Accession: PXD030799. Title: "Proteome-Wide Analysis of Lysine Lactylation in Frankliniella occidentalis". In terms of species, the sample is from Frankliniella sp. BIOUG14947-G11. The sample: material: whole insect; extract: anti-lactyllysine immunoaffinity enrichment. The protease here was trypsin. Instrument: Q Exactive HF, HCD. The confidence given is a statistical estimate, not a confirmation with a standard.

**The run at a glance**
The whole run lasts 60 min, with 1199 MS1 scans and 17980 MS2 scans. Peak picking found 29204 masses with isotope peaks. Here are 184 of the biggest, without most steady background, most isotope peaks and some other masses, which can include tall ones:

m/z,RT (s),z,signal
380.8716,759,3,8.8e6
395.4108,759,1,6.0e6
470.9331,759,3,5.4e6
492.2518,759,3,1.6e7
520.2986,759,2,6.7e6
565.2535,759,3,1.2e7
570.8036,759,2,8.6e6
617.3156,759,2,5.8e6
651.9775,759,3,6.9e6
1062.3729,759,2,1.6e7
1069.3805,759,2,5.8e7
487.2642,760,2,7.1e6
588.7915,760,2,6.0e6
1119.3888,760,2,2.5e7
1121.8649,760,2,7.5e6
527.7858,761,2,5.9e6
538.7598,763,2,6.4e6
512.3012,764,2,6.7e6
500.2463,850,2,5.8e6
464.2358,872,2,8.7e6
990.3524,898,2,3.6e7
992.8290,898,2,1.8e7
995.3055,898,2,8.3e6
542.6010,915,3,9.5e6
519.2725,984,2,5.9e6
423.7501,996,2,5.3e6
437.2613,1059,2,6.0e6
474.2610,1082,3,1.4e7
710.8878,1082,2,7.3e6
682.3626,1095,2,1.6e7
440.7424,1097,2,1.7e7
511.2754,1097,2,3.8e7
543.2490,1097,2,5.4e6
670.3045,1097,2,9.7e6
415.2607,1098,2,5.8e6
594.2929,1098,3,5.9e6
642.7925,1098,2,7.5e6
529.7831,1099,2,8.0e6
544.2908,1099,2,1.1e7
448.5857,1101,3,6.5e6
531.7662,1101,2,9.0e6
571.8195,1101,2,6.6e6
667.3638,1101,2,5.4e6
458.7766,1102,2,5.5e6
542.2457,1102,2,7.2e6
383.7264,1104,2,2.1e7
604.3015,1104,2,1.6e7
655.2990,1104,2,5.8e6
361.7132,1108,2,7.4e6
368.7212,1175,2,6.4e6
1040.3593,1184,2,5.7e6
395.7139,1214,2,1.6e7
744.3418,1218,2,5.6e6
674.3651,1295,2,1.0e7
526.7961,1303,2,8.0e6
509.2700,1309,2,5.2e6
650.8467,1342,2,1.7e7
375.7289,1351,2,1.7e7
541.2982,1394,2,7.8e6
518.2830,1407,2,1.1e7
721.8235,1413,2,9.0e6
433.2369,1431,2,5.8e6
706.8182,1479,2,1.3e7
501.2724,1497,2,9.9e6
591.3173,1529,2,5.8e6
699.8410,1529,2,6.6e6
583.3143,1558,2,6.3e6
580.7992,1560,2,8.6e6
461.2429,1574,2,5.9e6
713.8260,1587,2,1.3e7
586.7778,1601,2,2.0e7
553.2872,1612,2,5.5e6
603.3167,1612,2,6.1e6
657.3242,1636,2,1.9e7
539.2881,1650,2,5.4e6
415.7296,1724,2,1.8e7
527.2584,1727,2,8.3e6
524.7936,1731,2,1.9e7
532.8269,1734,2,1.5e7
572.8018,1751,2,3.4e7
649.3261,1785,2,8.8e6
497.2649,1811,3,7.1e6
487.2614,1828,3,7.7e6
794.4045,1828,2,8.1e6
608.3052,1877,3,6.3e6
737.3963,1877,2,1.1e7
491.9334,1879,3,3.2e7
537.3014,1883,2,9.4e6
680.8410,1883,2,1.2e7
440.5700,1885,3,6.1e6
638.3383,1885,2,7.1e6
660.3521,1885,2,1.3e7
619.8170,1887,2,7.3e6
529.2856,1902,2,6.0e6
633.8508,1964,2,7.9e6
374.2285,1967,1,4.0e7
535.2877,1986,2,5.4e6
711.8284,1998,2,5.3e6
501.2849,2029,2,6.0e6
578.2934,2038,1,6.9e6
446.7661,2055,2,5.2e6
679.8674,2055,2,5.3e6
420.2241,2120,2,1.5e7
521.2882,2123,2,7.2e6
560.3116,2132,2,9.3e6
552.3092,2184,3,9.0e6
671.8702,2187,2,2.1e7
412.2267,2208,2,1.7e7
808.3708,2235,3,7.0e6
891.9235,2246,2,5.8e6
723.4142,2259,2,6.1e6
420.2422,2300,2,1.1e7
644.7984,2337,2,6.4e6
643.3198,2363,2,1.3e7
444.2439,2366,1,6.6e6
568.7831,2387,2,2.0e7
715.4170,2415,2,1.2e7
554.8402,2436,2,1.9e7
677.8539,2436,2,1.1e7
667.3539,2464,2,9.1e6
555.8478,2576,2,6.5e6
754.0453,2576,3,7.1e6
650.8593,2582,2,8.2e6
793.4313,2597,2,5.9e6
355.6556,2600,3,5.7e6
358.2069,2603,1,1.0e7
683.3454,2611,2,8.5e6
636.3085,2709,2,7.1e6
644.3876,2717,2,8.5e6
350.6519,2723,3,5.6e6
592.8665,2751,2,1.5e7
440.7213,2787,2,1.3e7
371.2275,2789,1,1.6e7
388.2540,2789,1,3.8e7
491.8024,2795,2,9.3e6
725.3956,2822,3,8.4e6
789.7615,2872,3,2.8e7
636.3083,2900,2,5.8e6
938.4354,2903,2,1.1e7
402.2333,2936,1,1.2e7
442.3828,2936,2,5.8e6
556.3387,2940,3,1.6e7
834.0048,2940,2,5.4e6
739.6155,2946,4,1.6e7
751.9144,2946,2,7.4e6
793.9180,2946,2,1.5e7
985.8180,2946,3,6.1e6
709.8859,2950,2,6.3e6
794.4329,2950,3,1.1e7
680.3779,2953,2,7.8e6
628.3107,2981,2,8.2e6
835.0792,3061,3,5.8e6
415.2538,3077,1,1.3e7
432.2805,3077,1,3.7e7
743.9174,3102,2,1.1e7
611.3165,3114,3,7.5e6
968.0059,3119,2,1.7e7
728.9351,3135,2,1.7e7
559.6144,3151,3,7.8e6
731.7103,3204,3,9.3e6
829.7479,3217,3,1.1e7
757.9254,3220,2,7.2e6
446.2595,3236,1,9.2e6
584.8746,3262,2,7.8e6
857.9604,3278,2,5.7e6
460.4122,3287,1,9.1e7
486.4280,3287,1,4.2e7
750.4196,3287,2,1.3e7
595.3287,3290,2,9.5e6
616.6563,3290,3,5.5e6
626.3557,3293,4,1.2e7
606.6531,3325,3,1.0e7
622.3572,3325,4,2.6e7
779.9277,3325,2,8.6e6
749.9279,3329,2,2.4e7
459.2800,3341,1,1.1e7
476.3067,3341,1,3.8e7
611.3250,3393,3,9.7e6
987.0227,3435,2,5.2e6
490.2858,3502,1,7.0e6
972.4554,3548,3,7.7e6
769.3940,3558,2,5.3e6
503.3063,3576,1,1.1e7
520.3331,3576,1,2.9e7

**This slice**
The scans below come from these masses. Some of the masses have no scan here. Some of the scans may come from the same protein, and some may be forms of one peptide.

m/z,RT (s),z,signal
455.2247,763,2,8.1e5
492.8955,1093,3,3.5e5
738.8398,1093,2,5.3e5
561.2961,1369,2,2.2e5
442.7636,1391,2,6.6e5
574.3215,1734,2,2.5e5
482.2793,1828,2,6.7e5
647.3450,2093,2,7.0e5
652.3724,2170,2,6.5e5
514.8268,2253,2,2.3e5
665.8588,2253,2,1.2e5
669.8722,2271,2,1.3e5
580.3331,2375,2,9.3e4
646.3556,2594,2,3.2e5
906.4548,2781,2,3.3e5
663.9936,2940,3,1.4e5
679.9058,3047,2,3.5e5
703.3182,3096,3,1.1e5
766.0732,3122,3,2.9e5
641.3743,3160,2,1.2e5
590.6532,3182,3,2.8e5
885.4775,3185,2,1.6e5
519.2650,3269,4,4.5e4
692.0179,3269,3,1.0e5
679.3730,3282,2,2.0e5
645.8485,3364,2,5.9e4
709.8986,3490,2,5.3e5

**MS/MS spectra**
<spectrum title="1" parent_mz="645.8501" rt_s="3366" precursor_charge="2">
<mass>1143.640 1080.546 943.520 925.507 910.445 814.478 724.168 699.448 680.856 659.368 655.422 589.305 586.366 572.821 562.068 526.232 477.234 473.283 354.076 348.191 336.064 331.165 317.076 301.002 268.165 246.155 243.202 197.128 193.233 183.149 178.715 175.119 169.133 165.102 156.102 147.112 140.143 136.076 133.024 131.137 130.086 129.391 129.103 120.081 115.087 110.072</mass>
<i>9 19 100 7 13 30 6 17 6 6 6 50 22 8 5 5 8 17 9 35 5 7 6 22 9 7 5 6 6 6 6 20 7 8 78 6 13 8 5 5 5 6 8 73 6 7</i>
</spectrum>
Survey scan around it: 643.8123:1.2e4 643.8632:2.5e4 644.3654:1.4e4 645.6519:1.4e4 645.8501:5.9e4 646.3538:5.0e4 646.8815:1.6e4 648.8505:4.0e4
Interpretation: FK[Lactyl]EDLLNIAR
How sure: very likely, 90%
Peaks accounted for: immonium F (120.081) | y1 (175.119) | y2 (246.155) | b2-NH3 (331.165) | b2 (348.191) | y4 (473.283) | b3 (477.234) | y5 (586.366) | y6 (699.448) | y7 (814.478) | y8-H2O (925.507) | y8 (943.520) | y9 (1143.640)

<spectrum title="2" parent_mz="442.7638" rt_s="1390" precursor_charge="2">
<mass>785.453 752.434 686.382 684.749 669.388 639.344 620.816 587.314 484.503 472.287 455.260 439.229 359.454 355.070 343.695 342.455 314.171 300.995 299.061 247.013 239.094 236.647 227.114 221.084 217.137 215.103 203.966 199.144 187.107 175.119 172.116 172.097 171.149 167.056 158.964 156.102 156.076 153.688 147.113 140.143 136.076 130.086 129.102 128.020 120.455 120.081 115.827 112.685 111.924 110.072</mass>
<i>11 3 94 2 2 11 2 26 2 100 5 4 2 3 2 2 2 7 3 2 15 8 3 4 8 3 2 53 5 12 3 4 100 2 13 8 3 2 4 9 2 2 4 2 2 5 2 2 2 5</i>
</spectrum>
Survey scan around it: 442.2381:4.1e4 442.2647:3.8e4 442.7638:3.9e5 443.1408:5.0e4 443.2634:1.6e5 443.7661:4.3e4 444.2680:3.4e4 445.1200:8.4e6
Interpretation: VVVDPK[Lactyl]R
How sure: very likely, 85%
Peaks accounted for: a2 (171.149) | y1 (175.119) | int(VD-CO) (187.107) | b2 (199.144) | int(VD) (215.103) | int(VVD) (314.171) | y5++ (343.695) | y3-NH3 (455.260) | y3 (472.287) | y4 (587.314) | y5 (686.382) | y6 (785.453)

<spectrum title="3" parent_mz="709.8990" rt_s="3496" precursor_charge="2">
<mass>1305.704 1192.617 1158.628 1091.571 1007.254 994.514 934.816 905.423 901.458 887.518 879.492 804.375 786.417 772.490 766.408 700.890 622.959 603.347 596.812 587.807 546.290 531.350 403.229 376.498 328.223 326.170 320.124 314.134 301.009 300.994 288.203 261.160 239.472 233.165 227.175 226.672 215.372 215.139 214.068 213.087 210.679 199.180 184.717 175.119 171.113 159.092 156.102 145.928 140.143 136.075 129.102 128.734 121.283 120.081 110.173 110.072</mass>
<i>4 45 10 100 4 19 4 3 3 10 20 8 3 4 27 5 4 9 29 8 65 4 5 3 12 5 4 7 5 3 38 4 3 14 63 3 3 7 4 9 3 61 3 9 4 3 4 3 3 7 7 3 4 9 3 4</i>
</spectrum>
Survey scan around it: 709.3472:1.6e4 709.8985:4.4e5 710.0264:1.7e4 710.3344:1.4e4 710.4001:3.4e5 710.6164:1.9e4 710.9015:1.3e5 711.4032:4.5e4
Interpretation: LITPDIYK[Lactyl]DLR
How sure: very likely, 90%
Peaks accounted for: immonium Y (136.075) | y1 (175.119) | a2 (199.180) | int(PD) (213.087) | int(IT) (215.139) | b2 (227.175) | y2 (288.203) | int(TPD) (314.134) | int(PDI) (326.170) | b3 (328.223) | y3 (403.229) | y8++ (546.290) | y9-H2O++ (587.807) | y9++ (596.812) | y4 (603.347) | precursor-H2O++ (700.890) | y5 (766.408) | int(PDIYK[Lactyl]D) (804.375) | y6 (879.492) | y7 (994.514) | y8 (1091.571) | y9 (1192.617) | y10 (1305.704)

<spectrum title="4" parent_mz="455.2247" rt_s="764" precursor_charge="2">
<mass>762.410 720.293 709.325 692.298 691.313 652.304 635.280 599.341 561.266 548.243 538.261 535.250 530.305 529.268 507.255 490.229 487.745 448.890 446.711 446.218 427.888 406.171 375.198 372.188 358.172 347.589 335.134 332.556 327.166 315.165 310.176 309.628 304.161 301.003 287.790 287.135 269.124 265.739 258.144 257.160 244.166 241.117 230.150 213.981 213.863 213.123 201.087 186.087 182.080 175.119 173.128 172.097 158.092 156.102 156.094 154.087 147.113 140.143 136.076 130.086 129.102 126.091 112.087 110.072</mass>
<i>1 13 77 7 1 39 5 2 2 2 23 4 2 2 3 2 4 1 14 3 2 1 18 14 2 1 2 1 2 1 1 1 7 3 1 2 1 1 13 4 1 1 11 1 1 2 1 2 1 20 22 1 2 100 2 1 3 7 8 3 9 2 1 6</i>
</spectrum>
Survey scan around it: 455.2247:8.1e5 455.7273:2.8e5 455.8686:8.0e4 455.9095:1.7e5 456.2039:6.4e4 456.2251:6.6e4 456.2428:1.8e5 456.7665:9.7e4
Interpretation: K[Lactyl]GNYAER
How sure: very likely, 90%
Peaks accounted for: immonium R-NH3 (112.087) | immonium Y (136.076) | y1-NH3 (158.092) | a1 (173.128) | y1 (175.119) | int(AE) (201.087) | a2 (230.150) | b2-NH3 (241.117) | b2 (258.144) | y2-NH3 (287.135) | y2 (304.161) | int(GNY) (335.134) | y3-NH3 (358.172) | b3 (372.188) | y3 (375.198) | int(GNYA) (406.171) | precursor-H2O++ (446.218) | precursor-NH3++ (446.711) | a4 (507.255) | b4 (535.250) | y4 (538.261) | y5-NH3 (635.280) | y5 (652.304) | y6-H2O (691.313) | y6-NH3 (692.298) | y6 (709.325)

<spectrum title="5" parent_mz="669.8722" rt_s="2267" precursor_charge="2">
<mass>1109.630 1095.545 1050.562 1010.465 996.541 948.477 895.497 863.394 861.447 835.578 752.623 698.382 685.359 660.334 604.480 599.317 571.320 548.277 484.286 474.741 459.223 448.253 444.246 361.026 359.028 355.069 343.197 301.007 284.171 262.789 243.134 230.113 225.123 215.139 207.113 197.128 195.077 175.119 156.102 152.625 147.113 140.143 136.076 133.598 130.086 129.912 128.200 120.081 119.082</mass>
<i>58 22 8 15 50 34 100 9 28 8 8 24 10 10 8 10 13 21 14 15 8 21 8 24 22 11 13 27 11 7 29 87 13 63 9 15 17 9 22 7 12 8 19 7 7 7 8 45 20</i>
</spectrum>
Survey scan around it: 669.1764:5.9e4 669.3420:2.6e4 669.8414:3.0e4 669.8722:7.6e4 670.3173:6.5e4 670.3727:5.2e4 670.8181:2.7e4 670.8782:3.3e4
Interpretation: TQITPINPEVAR
How sure: near certain, 99%
Peaks accounted for: y1 (175.119) | b2 (230.113) | b3 (343.197) | b4 (444.246) | y8++ (448.253) | y5 (571.320) | y6 (685.359) | y8 (895.497) | y9 (996.541) | y10 (1109.630)

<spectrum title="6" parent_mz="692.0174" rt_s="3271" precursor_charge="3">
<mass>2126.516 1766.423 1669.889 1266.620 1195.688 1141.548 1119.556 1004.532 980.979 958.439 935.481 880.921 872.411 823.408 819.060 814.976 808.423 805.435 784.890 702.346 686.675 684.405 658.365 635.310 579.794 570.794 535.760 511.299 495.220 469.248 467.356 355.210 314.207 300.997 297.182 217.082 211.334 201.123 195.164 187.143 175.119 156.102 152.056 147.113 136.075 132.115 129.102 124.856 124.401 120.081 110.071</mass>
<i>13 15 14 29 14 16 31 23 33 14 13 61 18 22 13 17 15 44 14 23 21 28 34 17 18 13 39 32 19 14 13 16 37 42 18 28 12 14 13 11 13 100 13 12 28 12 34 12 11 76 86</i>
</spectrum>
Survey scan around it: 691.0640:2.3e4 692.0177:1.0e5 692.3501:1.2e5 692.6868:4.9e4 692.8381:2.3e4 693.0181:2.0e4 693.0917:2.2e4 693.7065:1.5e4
Interpretation: LK[Lactyl]DLEHFDAQFFGVHAK
How sure: very likely, 90%
Peaks accounted for: immonium H (110.071) | immonium F (120.081) | y1-H2O (129.102) | y1 (147.113) | y2-NH3 (201.123) | b2-NH3 (297.182) | b2 (314.207) | y3 (355.210) | int(DLEH) (495.220) | y5 (511.299) | b8++ (535.760) | b10++ (635.310) | y6 (658.365) | y12++ (702.346) | y7 (805.435) | b6 (808.423) | y14++ (823.408) | y15-NH3++ (872.411) | y15++ (880.921) | y16++ (980.979) | y9 (1004.532) | y10 (1119.556) | b9 (1141.548) | y11 (1266.620)

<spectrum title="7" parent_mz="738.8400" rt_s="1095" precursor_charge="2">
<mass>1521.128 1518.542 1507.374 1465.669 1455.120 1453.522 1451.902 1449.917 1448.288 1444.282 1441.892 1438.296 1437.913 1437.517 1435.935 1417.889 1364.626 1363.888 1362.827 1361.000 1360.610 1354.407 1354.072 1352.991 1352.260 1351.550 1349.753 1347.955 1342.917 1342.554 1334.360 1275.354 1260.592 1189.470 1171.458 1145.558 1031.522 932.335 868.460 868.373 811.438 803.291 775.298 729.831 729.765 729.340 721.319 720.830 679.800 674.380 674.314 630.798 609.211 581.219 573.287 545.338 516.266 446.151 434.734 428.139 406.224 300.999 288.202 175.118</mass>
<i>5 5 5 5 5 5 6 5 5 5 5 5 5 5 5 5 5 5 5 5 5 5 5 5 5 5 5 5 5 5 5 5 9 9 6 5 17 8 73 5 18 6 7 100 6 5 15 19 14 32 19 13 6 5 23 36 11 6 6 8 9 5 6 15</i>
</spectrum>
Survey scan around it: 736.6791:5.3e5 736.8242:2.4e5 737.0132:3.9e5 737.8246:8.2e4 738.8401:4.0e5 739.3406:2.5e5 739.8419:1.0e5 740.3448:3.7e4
Interpretation: ESDNYGHEGK[Lactyl]LR
How sure: very likely, 90%
Peaks accounted for: y1 (175.118) | y2 (288.202) | y6++ (406.224) | b4-H2O (428.139) | y7++ (434.734) | b4 (446.151) | y8++ (516.266) | y4 (545.338) | y9++ (573.287) | a5 (581.219) | b5 (609.211) | y10++ (630.798) | y11++ (674.314) | y5 (674.380) | precursor-H2O++ (729.831) | a7 (775.298) | b7 (803.291) | y6 (811.438) | y7 (868.460) | b8 (932.335) | y8 (1031.522) | y9 (1145.558) | b10-H2O (1171.458) | b10 (1189.470) | y10 (1260.592)

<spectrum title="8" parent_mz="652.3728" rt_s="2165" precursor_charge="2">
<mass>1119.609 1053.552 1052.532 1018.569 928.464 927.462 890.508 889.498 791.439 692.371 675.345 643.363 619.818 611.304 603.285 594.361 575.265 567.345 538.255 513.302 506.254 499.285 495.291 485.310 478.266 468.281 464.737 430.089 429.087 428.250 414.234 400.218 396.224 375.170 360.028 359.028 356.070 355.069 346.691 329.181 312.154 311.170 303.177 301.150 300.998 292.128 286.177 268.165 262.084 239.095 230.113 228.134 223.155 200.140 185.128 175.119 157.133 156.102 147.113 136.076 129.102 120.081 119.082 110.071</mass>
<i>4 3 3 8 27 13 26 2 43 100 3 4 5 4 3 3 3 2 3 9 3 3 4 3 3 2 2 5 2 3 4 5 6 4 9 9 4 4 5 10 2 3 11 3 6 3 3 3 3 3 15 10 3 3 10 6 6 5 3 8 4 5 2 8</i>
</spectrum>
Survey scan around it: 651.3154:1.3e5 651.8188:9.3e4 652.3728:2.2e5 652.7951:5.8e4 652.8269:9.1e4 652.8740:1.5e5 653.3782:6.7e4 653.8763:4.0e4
Interpretation: LATQVVPGYK[Lactyl]R
How sure: very likely, 90%
Peaks accounted for: immonium Y (136.076) | a2 (157.133) | y1 (175.119) | b2 (185.128) | int(QV-CO) (200.140) | int(QV) (228.134) | int(TQ) (230.113) | b3-H2O (268.165) | b3 (286.177) | int(ATQ) (301.150) | int(TQV-H2O) (311.170) | int(TQV) (329.181) | y5++ (346.691) | y6++ (396.224) | int(ATQV) (400.218) | b4 (414.234) | int(TQVV) (428.250) | a5 (485.310) | b5-H2O (495.291) | b5 (513.302) | b6-H2O (594.361) | precursor-H2O++ (643.363) | y5-NH3 (675.345) | y5 (692.371) | y6 (791.439) | y7 (890.508) | y8 (1018.569) | y9 (1119.609)

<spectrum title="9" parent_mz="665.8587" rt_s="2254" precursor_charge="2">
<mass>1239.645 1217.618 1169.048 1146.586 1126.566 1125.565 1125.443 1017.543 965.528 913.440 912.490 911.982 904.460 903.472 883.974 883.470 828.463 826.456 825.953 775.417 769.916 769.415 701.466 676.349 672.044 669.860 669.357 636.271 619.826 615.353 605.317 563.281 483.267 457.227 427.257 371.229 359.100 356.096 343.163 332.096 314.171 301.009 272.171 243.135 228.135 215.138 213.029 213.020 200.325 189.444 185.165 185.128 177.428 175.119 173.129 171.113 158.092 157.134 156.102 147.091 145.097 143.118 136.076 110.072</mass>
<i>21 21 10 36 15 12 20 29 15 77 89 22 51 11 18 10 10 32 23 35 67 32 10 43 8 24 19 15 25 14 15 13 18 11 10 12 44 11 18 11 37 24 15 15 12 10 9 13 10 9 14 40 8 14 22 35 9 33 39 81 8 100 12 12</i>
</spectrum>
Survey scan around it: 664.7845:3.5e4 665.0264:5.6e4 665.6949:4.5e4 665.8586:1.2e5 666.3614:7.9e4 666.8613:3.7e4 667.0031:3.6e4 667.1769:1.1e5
Interpretation: IAELEVAEK[Lactyl]EK
How sure: toss-up, 45%
Other contenders: IAELEVAEKEK[Lactyl], toss-up, 45%
Localization is not certain.
Fragments explained for the leading candidate: a2 (157.134) | b2 (185.128) | b3 (314.171) | b4 (427.257) | y4 (605.317) | y5 (676.349) | y6 (775.417) | y7 (904.460) | y8 (1017.543) | y9 (1146.586) | y10 (1217.618)

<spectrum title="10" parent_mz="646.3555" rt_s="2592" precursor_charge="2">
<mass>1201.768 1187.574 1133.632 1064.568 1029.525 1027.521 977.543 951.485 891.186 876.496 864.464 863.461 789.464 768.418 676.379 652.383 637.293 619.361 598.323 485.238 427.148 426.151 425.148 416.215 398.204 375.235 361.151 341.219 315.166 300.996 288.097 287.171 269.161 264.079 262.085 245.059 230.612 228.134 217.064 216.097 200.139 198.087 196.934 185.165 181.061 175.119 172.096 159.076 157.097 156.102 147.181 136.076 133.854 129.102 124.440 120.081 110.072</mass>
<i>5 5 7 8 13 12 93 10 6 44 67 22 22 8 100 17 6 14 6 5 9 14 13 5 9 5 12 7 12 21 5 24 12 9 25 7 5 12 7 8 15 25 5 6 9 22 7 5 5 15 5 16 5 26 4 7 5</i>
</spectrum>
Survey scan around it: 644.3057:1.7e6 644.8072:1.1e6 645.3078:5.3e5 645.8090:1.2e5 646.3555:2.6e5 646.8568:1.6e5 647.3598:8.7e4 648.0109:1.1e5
Interpretation: GTGVTSIGLMK[Lactyl]R
How sure: very likely, 90%
Peaks accounted for: int(GV-CO) (129.102) | int(GV) (157.097) | b2 (159.076) | y1 (175.119) | b3-H2O (198.087) | b3 (216.097) | a4 (287.171) | b4 (315.166) | y2 (375.235) | b5-H2O (398.204) | b5 (416.215) | b6-H2O (485.238) | b7-H2O (598.323) | y4 (619.361) | y5 (676.379) | b9-H2O (768.418) | y6 (789.464) | y7 (876.496) | y8 (977.543) | y10 (1133.632)

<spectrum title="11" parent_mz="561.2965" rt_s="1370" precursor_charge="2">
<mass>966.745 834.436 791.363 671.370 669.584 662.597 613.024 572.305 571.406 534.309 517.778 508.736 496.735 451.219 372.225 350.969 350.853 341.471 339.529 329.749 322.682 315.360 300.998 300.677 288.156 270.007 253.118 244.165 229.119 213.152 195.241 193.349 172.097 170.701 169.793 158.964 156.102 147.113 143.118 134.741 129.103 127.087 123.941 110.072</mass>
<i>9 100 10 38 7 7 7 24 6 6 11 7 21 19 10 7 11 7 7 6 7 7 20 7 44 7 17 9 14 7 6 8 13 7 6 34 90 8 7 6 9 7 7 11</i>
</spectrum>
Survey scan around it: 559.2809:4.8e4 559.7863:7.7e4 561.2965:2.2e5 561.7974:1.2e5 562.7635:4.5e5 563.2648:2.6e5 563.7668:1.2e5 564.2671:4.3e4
Interpretation: SK[Lactyl]YVAEAGPK
How sure: very likely, 90%
Peaks accounted for: y1-H2O (129.103) | y1 (147.113) | y2 (244.165) | b2 (288.156) | y4 (372.225) | b3 (451.219) | y9++ (517.778) | y6 (572.305) | y7 (671.370) | y8 (834.436)

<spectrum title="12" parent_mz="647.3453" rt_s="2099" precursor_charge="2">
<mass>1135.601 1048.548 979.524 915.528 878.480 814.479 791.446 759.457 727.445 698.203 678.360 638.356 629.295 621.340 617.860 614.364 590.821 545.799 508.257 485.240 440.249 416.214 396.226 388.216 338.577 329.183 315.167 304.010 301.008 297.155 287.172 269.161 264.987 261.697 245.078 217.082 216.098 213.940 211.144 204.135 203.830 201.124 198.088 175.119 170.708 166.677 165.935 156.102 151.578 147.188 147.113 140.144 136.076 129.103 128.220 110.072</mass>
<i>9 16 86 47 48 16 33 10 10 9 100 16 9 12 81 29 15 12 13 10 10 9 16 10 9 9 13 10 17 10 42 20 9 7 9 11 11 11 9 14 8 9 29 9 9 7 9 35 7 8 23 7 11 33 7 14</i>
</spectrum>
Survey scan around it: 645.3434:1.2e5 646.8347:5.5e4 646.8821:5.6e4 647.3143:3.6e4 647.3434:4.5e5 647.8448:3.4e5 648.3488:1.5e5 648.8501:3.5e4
Relative to scan 10, this peptide measures about 1.98 Da heavier. Recurring here: scan 10's b3, b4, b5 and y1. Shifted by that mass: that scan's y4 to 621.340, y5 to 678.360, y6 to 791.446, y7 to 878.480, y8 to 979.524.
Interpretation: GTGVTSIGLM[Oxidation]K[Carboxymethyl]R
How sure: likely, 75%
Peaks accounted for: y1 (175.119) | b3-H2O (198.088) | b3 (216.098) | a4 (287.172) | b4-H2O (297.155) | b4 (315.167) | a5 (388.216) | y6++ (396.226) | b5 (416.214) | b6-H2O (485.240) | y3 (508.257) | y5-CH4SO (614.364) | y4 (621.340) | y5 (678.360) | y6-CH4SO (727.445) | y6 (791.446) | y7-CH4SO (814.479) | y7 (878.480) | y8-CH4SO (915.528) | y8 (979.524)

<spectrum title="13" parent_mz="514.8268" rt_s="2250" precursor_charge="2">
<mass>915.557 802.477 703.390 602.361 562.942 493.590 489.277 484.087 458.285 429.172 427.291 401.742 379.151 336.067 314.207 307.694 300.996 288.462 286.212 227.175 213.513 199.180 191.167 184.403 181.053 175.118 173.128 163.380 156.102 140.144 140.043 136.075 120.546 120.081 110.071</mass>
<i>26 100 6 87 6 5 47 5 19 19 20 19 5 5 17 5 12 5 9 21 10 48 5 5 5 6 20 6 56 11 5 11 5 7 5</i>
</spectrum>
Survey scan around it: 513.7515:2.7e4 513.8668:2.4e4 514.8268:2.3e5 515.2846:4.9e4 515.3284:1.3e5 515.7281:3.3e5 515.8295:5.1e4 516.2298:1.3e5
Interpretation: ILK[Lactyl]LSQVR
How sure: very likely, 90%
Peaks accounted for: y1 (175.118) | a2 (199.180) | b2 (227.175) | b5++ (314.207) | y6++ (401.742) | b3 (427.291) | y7++ (458.285) | y4 (489.277) | y5 (602.361) | y6 (802.477) | y7 (915.557)

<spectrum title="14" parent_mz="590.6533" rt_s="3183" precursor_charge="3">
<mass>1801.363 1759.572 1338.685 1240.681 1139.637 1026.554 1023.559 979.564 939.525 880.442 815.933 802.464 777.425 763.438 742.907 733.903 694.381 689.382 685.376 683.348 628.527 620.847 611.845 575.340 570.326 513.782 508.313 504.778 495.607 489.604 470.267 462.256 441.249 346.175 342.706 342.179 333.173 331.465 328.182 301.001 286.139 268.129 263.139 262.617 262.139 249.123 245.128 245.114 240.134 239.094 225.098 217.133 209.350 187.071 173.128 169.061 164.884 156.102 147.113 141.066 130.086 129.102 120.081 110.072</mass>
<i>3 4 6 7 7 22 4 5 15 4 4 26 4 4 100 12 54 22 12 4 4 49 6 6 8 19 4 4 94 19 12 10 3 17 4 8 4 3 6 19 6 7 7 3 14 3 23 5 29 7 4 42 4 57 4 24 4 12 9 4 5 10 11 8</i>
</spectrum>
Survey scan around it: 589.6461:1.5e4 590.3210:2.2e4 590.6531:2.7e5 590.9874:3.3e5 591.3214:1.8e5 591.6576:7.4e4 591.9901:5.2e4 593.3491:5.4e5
Interpretation: EGVPFTLSHLNLK[Lactyl]DK
How sure: very likely, 90%
Peaks accounted for: immonium H (110.072) | immonium F (120.081) | y1-H2O (129.102) | y1-NH3 (130.086) | y1 (147.113) | b2-H2O (169.061) | b2 (187.071) | int(PF-CO) (217.133) | int(SH) (225.098) | y2-NH3 (245.114) | int(PF) (245.128) | int(FT) (249.123) | y2 (262.139) | b3-H2O (268.129) | b3 (286.139) | int(PFT) (346.175) | y3 (462.256) | y7++ (470.267) | y12+++ (495.607) | y8-H2O++ (504.778) | y8++ (513.782) | y9++ (570.326) | y4 (575.340) | y10-H2O++ (611.845) | y10++ (620.847) | int(PFTLSH) (683.348) | y11-H2O++ (685.376) | y5 (689.382) | y11++ (694.381) | y12-H2O++ (733.903) | y12++ (742.907) | y6 (802.464) | y7 (939.525) | y8 (1026.554) | y9 (1139.637) | y10 (1240.681)

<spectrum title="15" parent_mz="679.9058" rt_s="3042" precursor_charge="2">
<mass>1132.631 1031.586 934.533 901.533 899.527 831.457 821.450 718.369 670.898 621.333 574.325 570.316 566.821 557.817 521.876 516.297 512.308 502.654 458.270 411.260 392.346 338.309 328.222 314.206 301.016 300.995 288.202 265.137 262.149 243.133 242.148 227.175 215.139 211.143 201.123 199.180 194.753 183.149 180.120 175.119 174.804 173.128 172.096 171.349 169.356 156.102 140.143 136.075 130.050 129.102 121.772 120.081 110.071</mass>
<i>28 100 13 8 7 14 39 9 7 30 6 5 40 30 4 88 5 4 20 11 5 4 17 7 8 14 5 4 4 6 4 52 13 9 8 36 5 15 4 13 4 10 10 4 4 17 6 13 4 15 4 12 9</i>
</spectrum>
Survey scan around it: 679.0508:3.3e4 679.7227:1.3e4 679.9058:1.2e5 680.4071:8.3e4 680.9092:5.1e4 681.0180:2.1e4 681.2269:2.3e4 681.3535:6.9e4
Interpretation: LLTPIK[Lactyl]YPVSR
How sure: very likely, 90%
Peaks accounted for: immonium Y (136.075) | y1 (175.119) | int(PI-CO) (183.149) | a2 (199.180) | int(PI) (211.143) | int(LT) (215.139) | b2 (227.175) | y2 (262.149) | int(IK[Lactyl]) (314.206) | b3 (328.222) | int(PIK[Lactyl]) (411.260) | y4 (458.270) | int(TPIK[Lactyl]) (512.308) | y8++ (516.297) | y9-H2O++ (557.817) | y9++ (566.821) | int(PIK[Lactyl]Y) (574.325) | y5 (621.333) | precursor-H2O++ (670.898) | y6 (821.450) | b7 (901.533) | y7 (934.533) | y8 (1031.586) | y9 (1132.631)

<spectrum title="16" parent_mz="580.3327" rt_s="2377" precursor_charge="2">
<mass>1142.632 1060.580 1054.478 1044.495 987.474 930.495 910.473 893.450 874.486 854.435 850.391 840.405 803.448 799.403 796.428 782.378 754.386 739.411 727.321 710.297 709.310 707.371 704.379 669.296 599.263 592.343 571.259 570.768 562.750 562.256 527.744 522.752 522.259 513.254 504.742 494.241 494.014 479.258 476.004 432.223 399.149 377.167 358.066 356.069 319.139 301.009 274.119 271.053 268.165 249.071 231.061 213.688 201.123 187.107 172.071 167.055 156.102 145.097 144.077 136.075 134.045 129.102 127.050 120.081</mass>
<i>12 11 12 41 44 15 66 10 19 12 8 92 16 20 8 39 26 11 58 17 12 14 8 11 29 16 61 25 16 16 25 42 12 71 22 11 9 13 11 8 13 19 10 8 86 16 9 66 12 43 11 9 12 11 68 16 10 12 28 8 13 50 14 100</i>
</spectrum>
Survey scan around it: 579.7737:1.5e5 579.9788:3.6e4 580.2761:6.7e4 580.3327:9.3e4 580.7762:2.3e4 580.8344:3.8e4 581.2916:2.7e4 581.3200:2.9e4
Interpretation: VSVAVEDLK[Lactyl]K
How sure: toss-up, 40%
Peaks accounted for: y1-H2O (129.102) | b2 (187.107) | b3-H2O (268.165) | y5 (704.379) | y6 (803.448) | y7 (874.486) | y9 (1060.580)

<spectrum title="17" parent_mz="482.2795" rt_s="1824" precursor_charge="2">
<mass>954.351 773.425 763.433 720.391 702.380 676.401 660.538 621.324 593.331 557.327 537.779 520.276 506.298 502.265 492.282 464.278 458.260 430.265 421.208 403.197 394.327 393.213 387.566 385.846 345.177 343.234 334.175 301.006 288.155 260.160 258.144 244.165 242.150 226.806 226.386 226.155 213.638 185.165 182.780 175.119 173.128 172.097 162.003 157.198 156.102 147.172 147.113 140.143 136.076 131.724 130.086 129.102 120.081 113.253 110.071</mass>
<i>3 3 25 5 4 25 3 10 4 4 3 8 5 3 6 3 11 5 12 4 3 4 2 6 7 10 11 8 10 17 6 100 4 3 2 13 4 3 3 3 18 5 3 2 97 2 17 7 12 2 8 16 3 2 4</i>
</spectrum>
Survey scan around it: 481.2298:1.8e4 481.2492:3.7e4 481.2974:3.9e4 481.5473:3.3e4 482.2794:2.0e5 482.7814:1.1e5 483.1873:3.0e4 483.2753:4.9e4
Interpretation: K[Lactyl]SGLYVPK
How sure: very likely, 90%
Peaks accounted for: y1-H2O (129.102) | y1-NH3 (130.086) | immonium Y (136.076) | y1 (147.113) | a1 (173.128) | y2-H2O (226.155) | y2 (244.165) | int(SGL) (258.144) | a2 (260.160) | b2 (288.155) | int(GLY) (334.175) | y3 (343.234) | b3 (345.177) | int(SGLY) (421.208) | a4 (430.265) | b4 (458.260) | y4 (506.298) | a5 (593.331) | b5 (621.324) | y6 (676.401) | b6-H2O (702.380) | b6 (720.391) | y7 (763.433)

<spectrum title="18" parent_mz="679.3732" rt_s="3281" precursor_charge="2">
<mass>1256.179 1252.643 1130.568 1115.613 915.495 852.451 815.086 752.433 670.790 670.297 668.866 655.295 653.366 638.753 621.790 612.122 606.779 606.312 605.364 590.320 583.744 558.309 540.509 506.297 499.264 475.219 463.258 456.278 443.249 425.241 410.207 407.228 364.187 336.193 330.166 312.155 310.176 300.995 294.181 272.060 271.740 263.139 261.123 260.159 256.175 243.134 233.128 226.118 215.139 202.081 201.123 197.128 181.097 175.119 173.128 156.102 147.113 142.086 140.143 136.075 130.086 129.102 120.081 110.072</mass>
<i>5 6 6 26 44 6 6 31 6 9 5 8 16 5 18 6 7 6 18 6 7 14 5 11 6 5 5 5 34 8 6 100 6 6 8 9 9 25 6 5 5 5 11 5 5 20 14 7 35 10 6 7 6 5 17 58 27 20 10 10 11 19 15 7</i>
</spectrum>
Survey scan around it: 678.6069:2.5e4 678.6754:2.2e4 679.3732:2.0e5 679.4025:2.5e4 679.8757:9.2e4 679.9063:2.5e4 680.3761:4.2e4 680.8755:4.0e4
Interpretation: LEK[Lactyl]YVFVPYK
How sure: very likely, 90%
Peaks accounted for: immonium F (120.081) | y1-H2O (129.102) | y1-NH3 (130.086) | immonium Y (136.075) | y1 (147.113) | int(VP) (197.128) | a2 (215.139) | int(PY-CO) (233.128) | b2 (243.134) | int(PY) (261.123) | int(YV) (263.139) | y2 (310.176) | int(EK[Lactyl]-H2O) (312.155) | int(EK[Lactyl]) (330.166) | int(K[Lactyl]Y-CO) (336.193) | int(K[Lactyl]Y) (364.187) | y3 (407.228) | int(YVF) (410.207) | b3-H2O (425.241) | b3 (443.249) | int(K[Lactyl]YV) (463.258) | y4 (506.297) | y8++ (558.309) | b4 (606.312) | y5 (653.366) | y6 (752.433) | b6 (852.451) | y7 (915.495) | y8 (1115.613)

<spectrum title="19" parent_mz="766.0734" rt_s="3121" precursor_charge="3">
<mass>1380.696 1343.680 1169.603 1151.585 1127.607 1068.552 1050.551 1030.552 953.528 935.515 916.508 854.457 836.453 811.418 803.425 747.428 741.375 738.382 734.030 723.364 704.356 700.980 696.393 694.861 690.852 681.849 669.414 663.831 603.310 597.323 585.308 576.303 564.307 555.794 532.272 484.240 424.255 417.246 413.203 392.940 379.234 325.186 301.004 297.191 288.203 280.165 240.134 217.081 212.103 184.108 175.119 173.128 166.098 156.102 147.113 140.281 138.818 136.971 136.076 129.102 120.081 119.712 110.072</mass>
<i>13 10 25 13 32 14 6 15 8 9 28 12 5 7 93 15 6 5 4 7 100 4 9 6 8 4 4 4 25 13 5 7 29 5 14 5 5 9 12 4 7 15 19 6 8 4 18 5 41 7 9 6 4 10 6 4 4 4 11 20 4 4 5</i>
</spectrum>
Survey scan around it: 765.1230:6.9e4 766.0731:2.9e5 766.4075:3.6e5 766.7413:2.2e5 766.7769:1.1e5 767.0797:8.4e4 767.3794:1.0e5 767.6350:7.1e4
Interpretation: EKPDK[Lactyl]ALVDTPNIVTADELR
How sure: very likely, 90%
Peaks accounted for: y1 (175.119) | int(PN-CO) (184.108) | int(PN) (212.103) | int(DT) (217.081) | b2-H2O (240.134) | y2 (288.203) | int(PNI) (325.186) | int(PDK[Lactyl]) (413.203) | y3 (417.246) | int(PNIV) (424.255) | int(PDK[Lactyl]A) (484.240) | y4 (532.272) | y10-NH3++ (555.794) | y10++ (564.307) | b10-H2O++ (576.303) | b10++ (585.308) | int(PDK[Lactyl]AL) (597.323) | y5 (603.310) | y12-NH3++ (663.831) | b12-H2O++ (681.849) | b12++ (690.852) | int(PDK[Lactyl]ALV) (696.393) | y6 (704.356) | b6-H2O (723.364) | b6 (741.375) | y7 (803.425) | b7-H2O (836.453) | b7 (854.457) | y8 (916.508) | b8-H2O (935.515) | b8 (953.528) | y9 (1030.552) | b9-H2O (1050.551) | b9 (1068.552) | y10 (1127.607) | b10-H2O (1151.585) | b10 (1169.603) | y12 (1343.680) | b12 (1380.696)

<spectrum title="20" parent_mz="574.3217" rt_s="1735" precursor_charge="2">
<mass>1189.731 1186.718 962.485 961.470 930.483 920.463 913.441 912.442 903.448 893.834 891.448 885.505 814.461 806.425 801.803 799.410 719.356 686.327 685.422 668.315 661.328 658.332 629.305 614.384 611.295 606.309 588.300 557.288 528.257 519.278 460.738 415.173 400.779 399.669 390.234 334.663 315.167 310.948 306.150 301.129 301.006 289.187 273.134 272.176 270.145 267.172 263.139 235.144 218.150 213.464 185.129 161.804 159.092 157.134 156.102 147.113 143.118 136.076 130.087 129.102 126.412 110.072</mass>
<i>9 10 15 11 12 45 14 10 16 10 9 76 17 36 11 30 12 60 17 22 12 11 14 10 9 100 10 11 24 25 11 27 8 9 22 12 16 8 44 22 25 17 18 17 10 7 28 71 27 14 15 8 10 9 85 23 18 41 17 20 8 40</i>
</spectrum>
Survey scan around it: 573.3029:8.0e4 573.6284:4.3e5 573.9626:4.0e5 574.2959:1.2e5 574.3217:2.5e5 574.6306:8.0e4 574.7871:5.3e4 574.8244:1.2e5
Interpretation: YVAEAGPK[Lactyl]LK
How sure: very likely, 90%
Peaks accounted for: y1-H2O (129.102) | y1-NH3 (130.087) | immonium Y (136.076) | y1 (147.113) | a2 (235.144) | b2 (263.139) | y5 (614.384) | y6 (685.422) | y7 (814.461) | y8 (885.505)

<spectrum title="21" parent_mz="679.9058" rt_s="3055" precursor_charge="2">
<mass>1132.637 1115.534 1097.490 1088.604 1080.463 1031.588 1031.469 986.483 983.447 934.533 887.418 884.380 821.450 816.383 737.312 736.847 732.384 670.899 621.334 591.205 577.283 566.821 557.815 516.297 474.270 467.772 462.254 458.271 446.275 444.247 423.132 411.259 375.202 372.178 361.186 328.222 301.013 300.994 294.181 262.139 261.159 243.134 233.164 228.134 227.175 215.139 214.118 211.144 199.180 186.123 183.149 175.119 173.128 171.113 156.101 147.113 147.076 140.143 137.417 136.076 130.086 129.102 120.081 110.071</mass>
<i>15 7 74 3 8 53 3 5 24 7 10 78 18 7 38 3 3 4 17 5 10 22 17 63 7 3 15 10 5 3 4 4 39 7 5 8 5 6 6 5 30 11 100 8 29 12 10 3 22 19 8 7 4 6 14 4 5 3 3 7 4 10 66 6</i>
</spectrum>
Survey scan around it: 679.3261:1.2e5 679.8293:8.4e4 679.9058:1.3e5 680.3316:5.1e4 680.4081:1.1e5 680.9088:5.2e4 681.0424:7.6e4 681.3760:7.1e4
The same precursor as scan 15 and at about the same time. Recurring here: that scan's y4, y5, y6, y7, y8, y8++, y9 and y9++.
Interpretation: LLTPIK[Lactyl]YPVSR
How sure: very likely, 90%
Peaks accounted for: immonium Y (136.076) | y1 (175.119) | a2 (199.180) | b2 (227.175) | b3 (328.222) | int(PIK[Lactyl]) (411.259) | y4 (458.271) | y7++ (467.772) | y8++ (516.297) | y9-H2O++ (557.815) | y9++ (566.821) | y5 (621.334) | precursor-H2O++ (670.899) | y6 (821.450) | y7 (934.533) | y8 (1031.588) | y9 (1132.637)

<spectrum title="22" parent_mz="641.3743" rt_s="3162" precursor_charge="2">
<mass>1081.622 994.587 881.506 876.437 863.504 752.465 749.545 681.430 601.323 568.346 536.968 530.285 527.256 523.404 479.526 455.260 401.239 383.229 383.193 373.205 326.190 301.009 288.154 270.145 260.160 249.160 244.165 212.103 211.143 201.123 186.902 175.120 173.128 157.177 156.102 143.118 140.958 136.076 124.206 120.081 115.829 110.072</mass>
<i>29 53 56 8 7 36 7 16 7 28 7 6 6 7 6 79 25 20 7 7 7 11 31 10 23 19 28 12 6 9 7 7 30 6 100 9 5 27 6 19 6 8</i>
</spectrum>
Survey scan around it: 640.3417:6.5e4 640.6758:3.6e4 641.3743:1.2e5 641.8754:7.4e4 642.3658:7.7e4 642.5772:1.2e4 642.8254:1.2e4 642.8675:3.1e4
Interpretation: K[Lactyl]SLEALLPNPK
How sure: very likely, 90%
Peaks accounted for: a1 (173.128) | int(SL) (201.123) | int(LP) (211.143) | int(PN) (212.103) | y2 (244.165) | a2 (260.160) | b2-H2O (270.145) | b2 (288.154) | b3-H2O (383.229) | b3 (401.239) | y4 (455.260) | b4 (530.285) | y5 (568.346) | b5 (601.323) | y6 (681.430) | y7 (752.465) | y8-H2O (863.504) | y8 (881.506) | y9 (994.587) | y10 (1081.622)

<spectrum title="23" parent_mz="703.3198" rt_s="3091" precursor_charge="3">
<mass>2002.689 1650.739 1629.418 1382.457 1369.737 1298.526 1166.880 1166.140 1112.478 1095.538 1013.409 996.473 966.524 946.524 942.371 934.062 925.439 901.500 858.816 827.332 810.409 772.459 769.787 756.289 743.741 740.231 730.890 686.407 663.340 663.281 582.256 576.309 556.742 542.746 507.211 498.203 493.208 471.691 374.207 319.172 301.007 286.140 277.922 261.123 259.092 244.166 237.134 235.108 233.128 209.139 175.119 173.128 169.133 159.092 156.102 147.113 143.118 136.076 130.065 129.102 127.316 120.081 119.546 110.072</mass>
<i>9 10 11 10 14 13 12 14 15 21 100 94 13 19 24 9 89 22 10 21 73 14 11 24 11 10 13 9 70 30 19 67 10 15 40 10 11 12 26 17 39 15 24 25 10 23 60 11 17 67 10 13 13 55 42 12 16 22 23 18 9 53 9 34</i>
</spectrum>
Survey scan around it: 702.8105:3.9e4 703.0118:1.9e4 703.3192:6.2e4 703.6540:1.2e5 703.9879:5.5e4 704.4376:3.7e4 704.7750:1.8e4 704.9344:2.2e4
Interpretation: WDHSTEWAVADFSGK[Lactyl]GSR
How sure: very likely, 90%
Peaks accounted for: immonium H (110.072) | immonium F (120.081) | immonium W (159.092) | y1 (175.119) | int(FS) (235.108) | int(VAD) (286.140) | y3 (319.172) | b7++ (471.691) | b8-H2O++ (498.203) | b8++ (507.211) | b9++ (556.742) | y5 (576.309) | y6 (663.340) | b6 (756.289) | y7 (810.409) | y8 (925.439) | b7 (942.371) | y9 (996.473) | b8 (1013.409) | y10 (1095.538) | b9 (1112.478)

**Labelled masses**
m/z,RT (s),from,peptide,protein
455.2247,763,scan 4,K[Lactyl]GNYAER,Histone H2A (A0A6J1T0E1)
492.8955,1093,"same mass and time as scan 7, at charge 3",ESDNYGHEGK[Lactyl]LR,Fatty acid synthase (A0A9C6X906)
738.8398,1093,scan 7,ESDNYGHEGK[Lactyl]LR,Fatty acid synthase (A0A9C6X906)
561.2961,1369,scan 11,SK[Lactyl]YVAEAGPK,Fatty acid synthase (A0A9C6X906)
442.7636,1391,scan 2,VVVDPK[Lactyl]R,Fatty acid synthase (A0A9C6X906)
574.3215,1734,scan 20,YVAEAGPK[Lactyl]LK,Fatty acid synthase (A0A9C6X906)
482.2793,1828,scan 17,K[Lactyl]SGLYVPK,Protein yellow (A0A9C6XV56)
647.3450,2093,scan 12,GTGVTSIGLM[Oxidation]K[Carboxymethyl]R (uncertain),"Fatty acid synthase (A0A9C6X906), if the peptide is right"
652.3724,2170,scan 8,LATQVVPGYK[Lactyl]R,Protein yellow (A0A9C6XV56)
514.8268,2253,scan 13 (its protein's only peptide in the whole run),ILK[Lactyl]LSQVR,Uncharacterized protein LOC113214703 (A0A6J1TGI8) (rests on one peptide)
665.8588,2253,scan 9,IAELEVAEK[Lactyl]EK (site uncertain),T-complex protein 1 subunit beta (A0A6J1RYR8)
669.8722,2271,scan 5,TQITPINPEVAR,Fatty acid synthase (A0A9C6X906)
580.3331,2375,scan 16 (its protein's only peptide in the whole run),VSVAVEDLK[Lactyl]K (only a guess),"Uncharacterized protein LOC113217870 isoform X1 (A0A6J1TQ76), if the peptide is right (rests on one peptide)"
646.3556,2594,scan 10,GTGVTSIGLMK[Lactyl]R,Fatty acid synthase (A0A9C6X906)
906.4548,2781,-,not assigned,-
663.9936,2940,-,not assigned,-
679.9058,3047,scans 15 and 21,LLTPIK[Lactyl]YPVSR,Fatty acid synthase (A0A9C6X906)
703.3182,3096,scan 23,WDHSTEWAVADFSGK[Lactyl]GSR,Fatty acid synthase (A0A9C6X906)
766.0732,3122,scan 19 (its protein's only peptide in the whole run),EKPDK[Lactyl]ALVDTPNIVTADELR,Uncharacterized protein LOC113205622 (A0A6J1SEP5) (rests on one peptide)
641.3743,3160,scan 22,K[Lactyl]SLEALLPNPK,Fatty acid synthase (A0A9C6X906)
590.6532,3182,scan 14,EGVPFTLSHLNLK[Lactyl]DK,Protein yellow (A0A9C6XV56)
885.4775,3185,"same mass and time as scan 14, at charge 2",EGVPFTLSHLNLK[Lactyl]DK,Protein yellow (A0A9C6XV56)
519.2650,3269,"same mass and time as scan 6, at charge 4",LK[Lactyl]DLEHFDAQFFGVHAK,Fatty acid synthase (A0A9C6X906)
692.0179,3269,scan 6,LK[Lactyl]DLEHFDAQFFGVHAK,Fatty acid synthase (A0A9C6X906)
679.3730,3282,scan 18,LEK[Lactyl]YVFVPYK,Fatty acid synthase (A0A9C6X906)
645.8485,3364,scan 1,FK[Lactyl]EDLLNIAR,T-complex protein 1 subunit beta (A0A6J1RYR8)
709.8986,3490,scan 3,LITPDIYK[Lactyl]DLR,Fatty acid synthase (A0A9C6X906)

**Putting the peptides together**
- Scans 1 and 9: 2 peptides of T-complex protein 1 subunit beta (LOC113202193, A0A6J1RYR8, Frankliniella occidentalis). These scans cover residues 154-163 and 263-273 of its 534 residues.
- Scans 2, 3, 5, 6, 7, 10, 11, 15, 18, 20, 21, 22 and 23: 12 peptides of Fatty acid synthase (LOC127751615, A0A9C6X906, Frankliniella occidentalis). These scans cover residues 70-86, 428-439, 701-723, 793-804, 832-842, 853-870, 999-1009, 1024-1035, 1069-1075 and 1128-1137 of its 2389 residues. Scan 12 may belong here too.
- Scans 8, 14 and 17: 3 peptides of Protein yellow (LOC127751970, A0A9C6XV56, Frankliniella occidentalis). These scans cover residues 51-58, 81-95 and 331-341 of its 376 residues.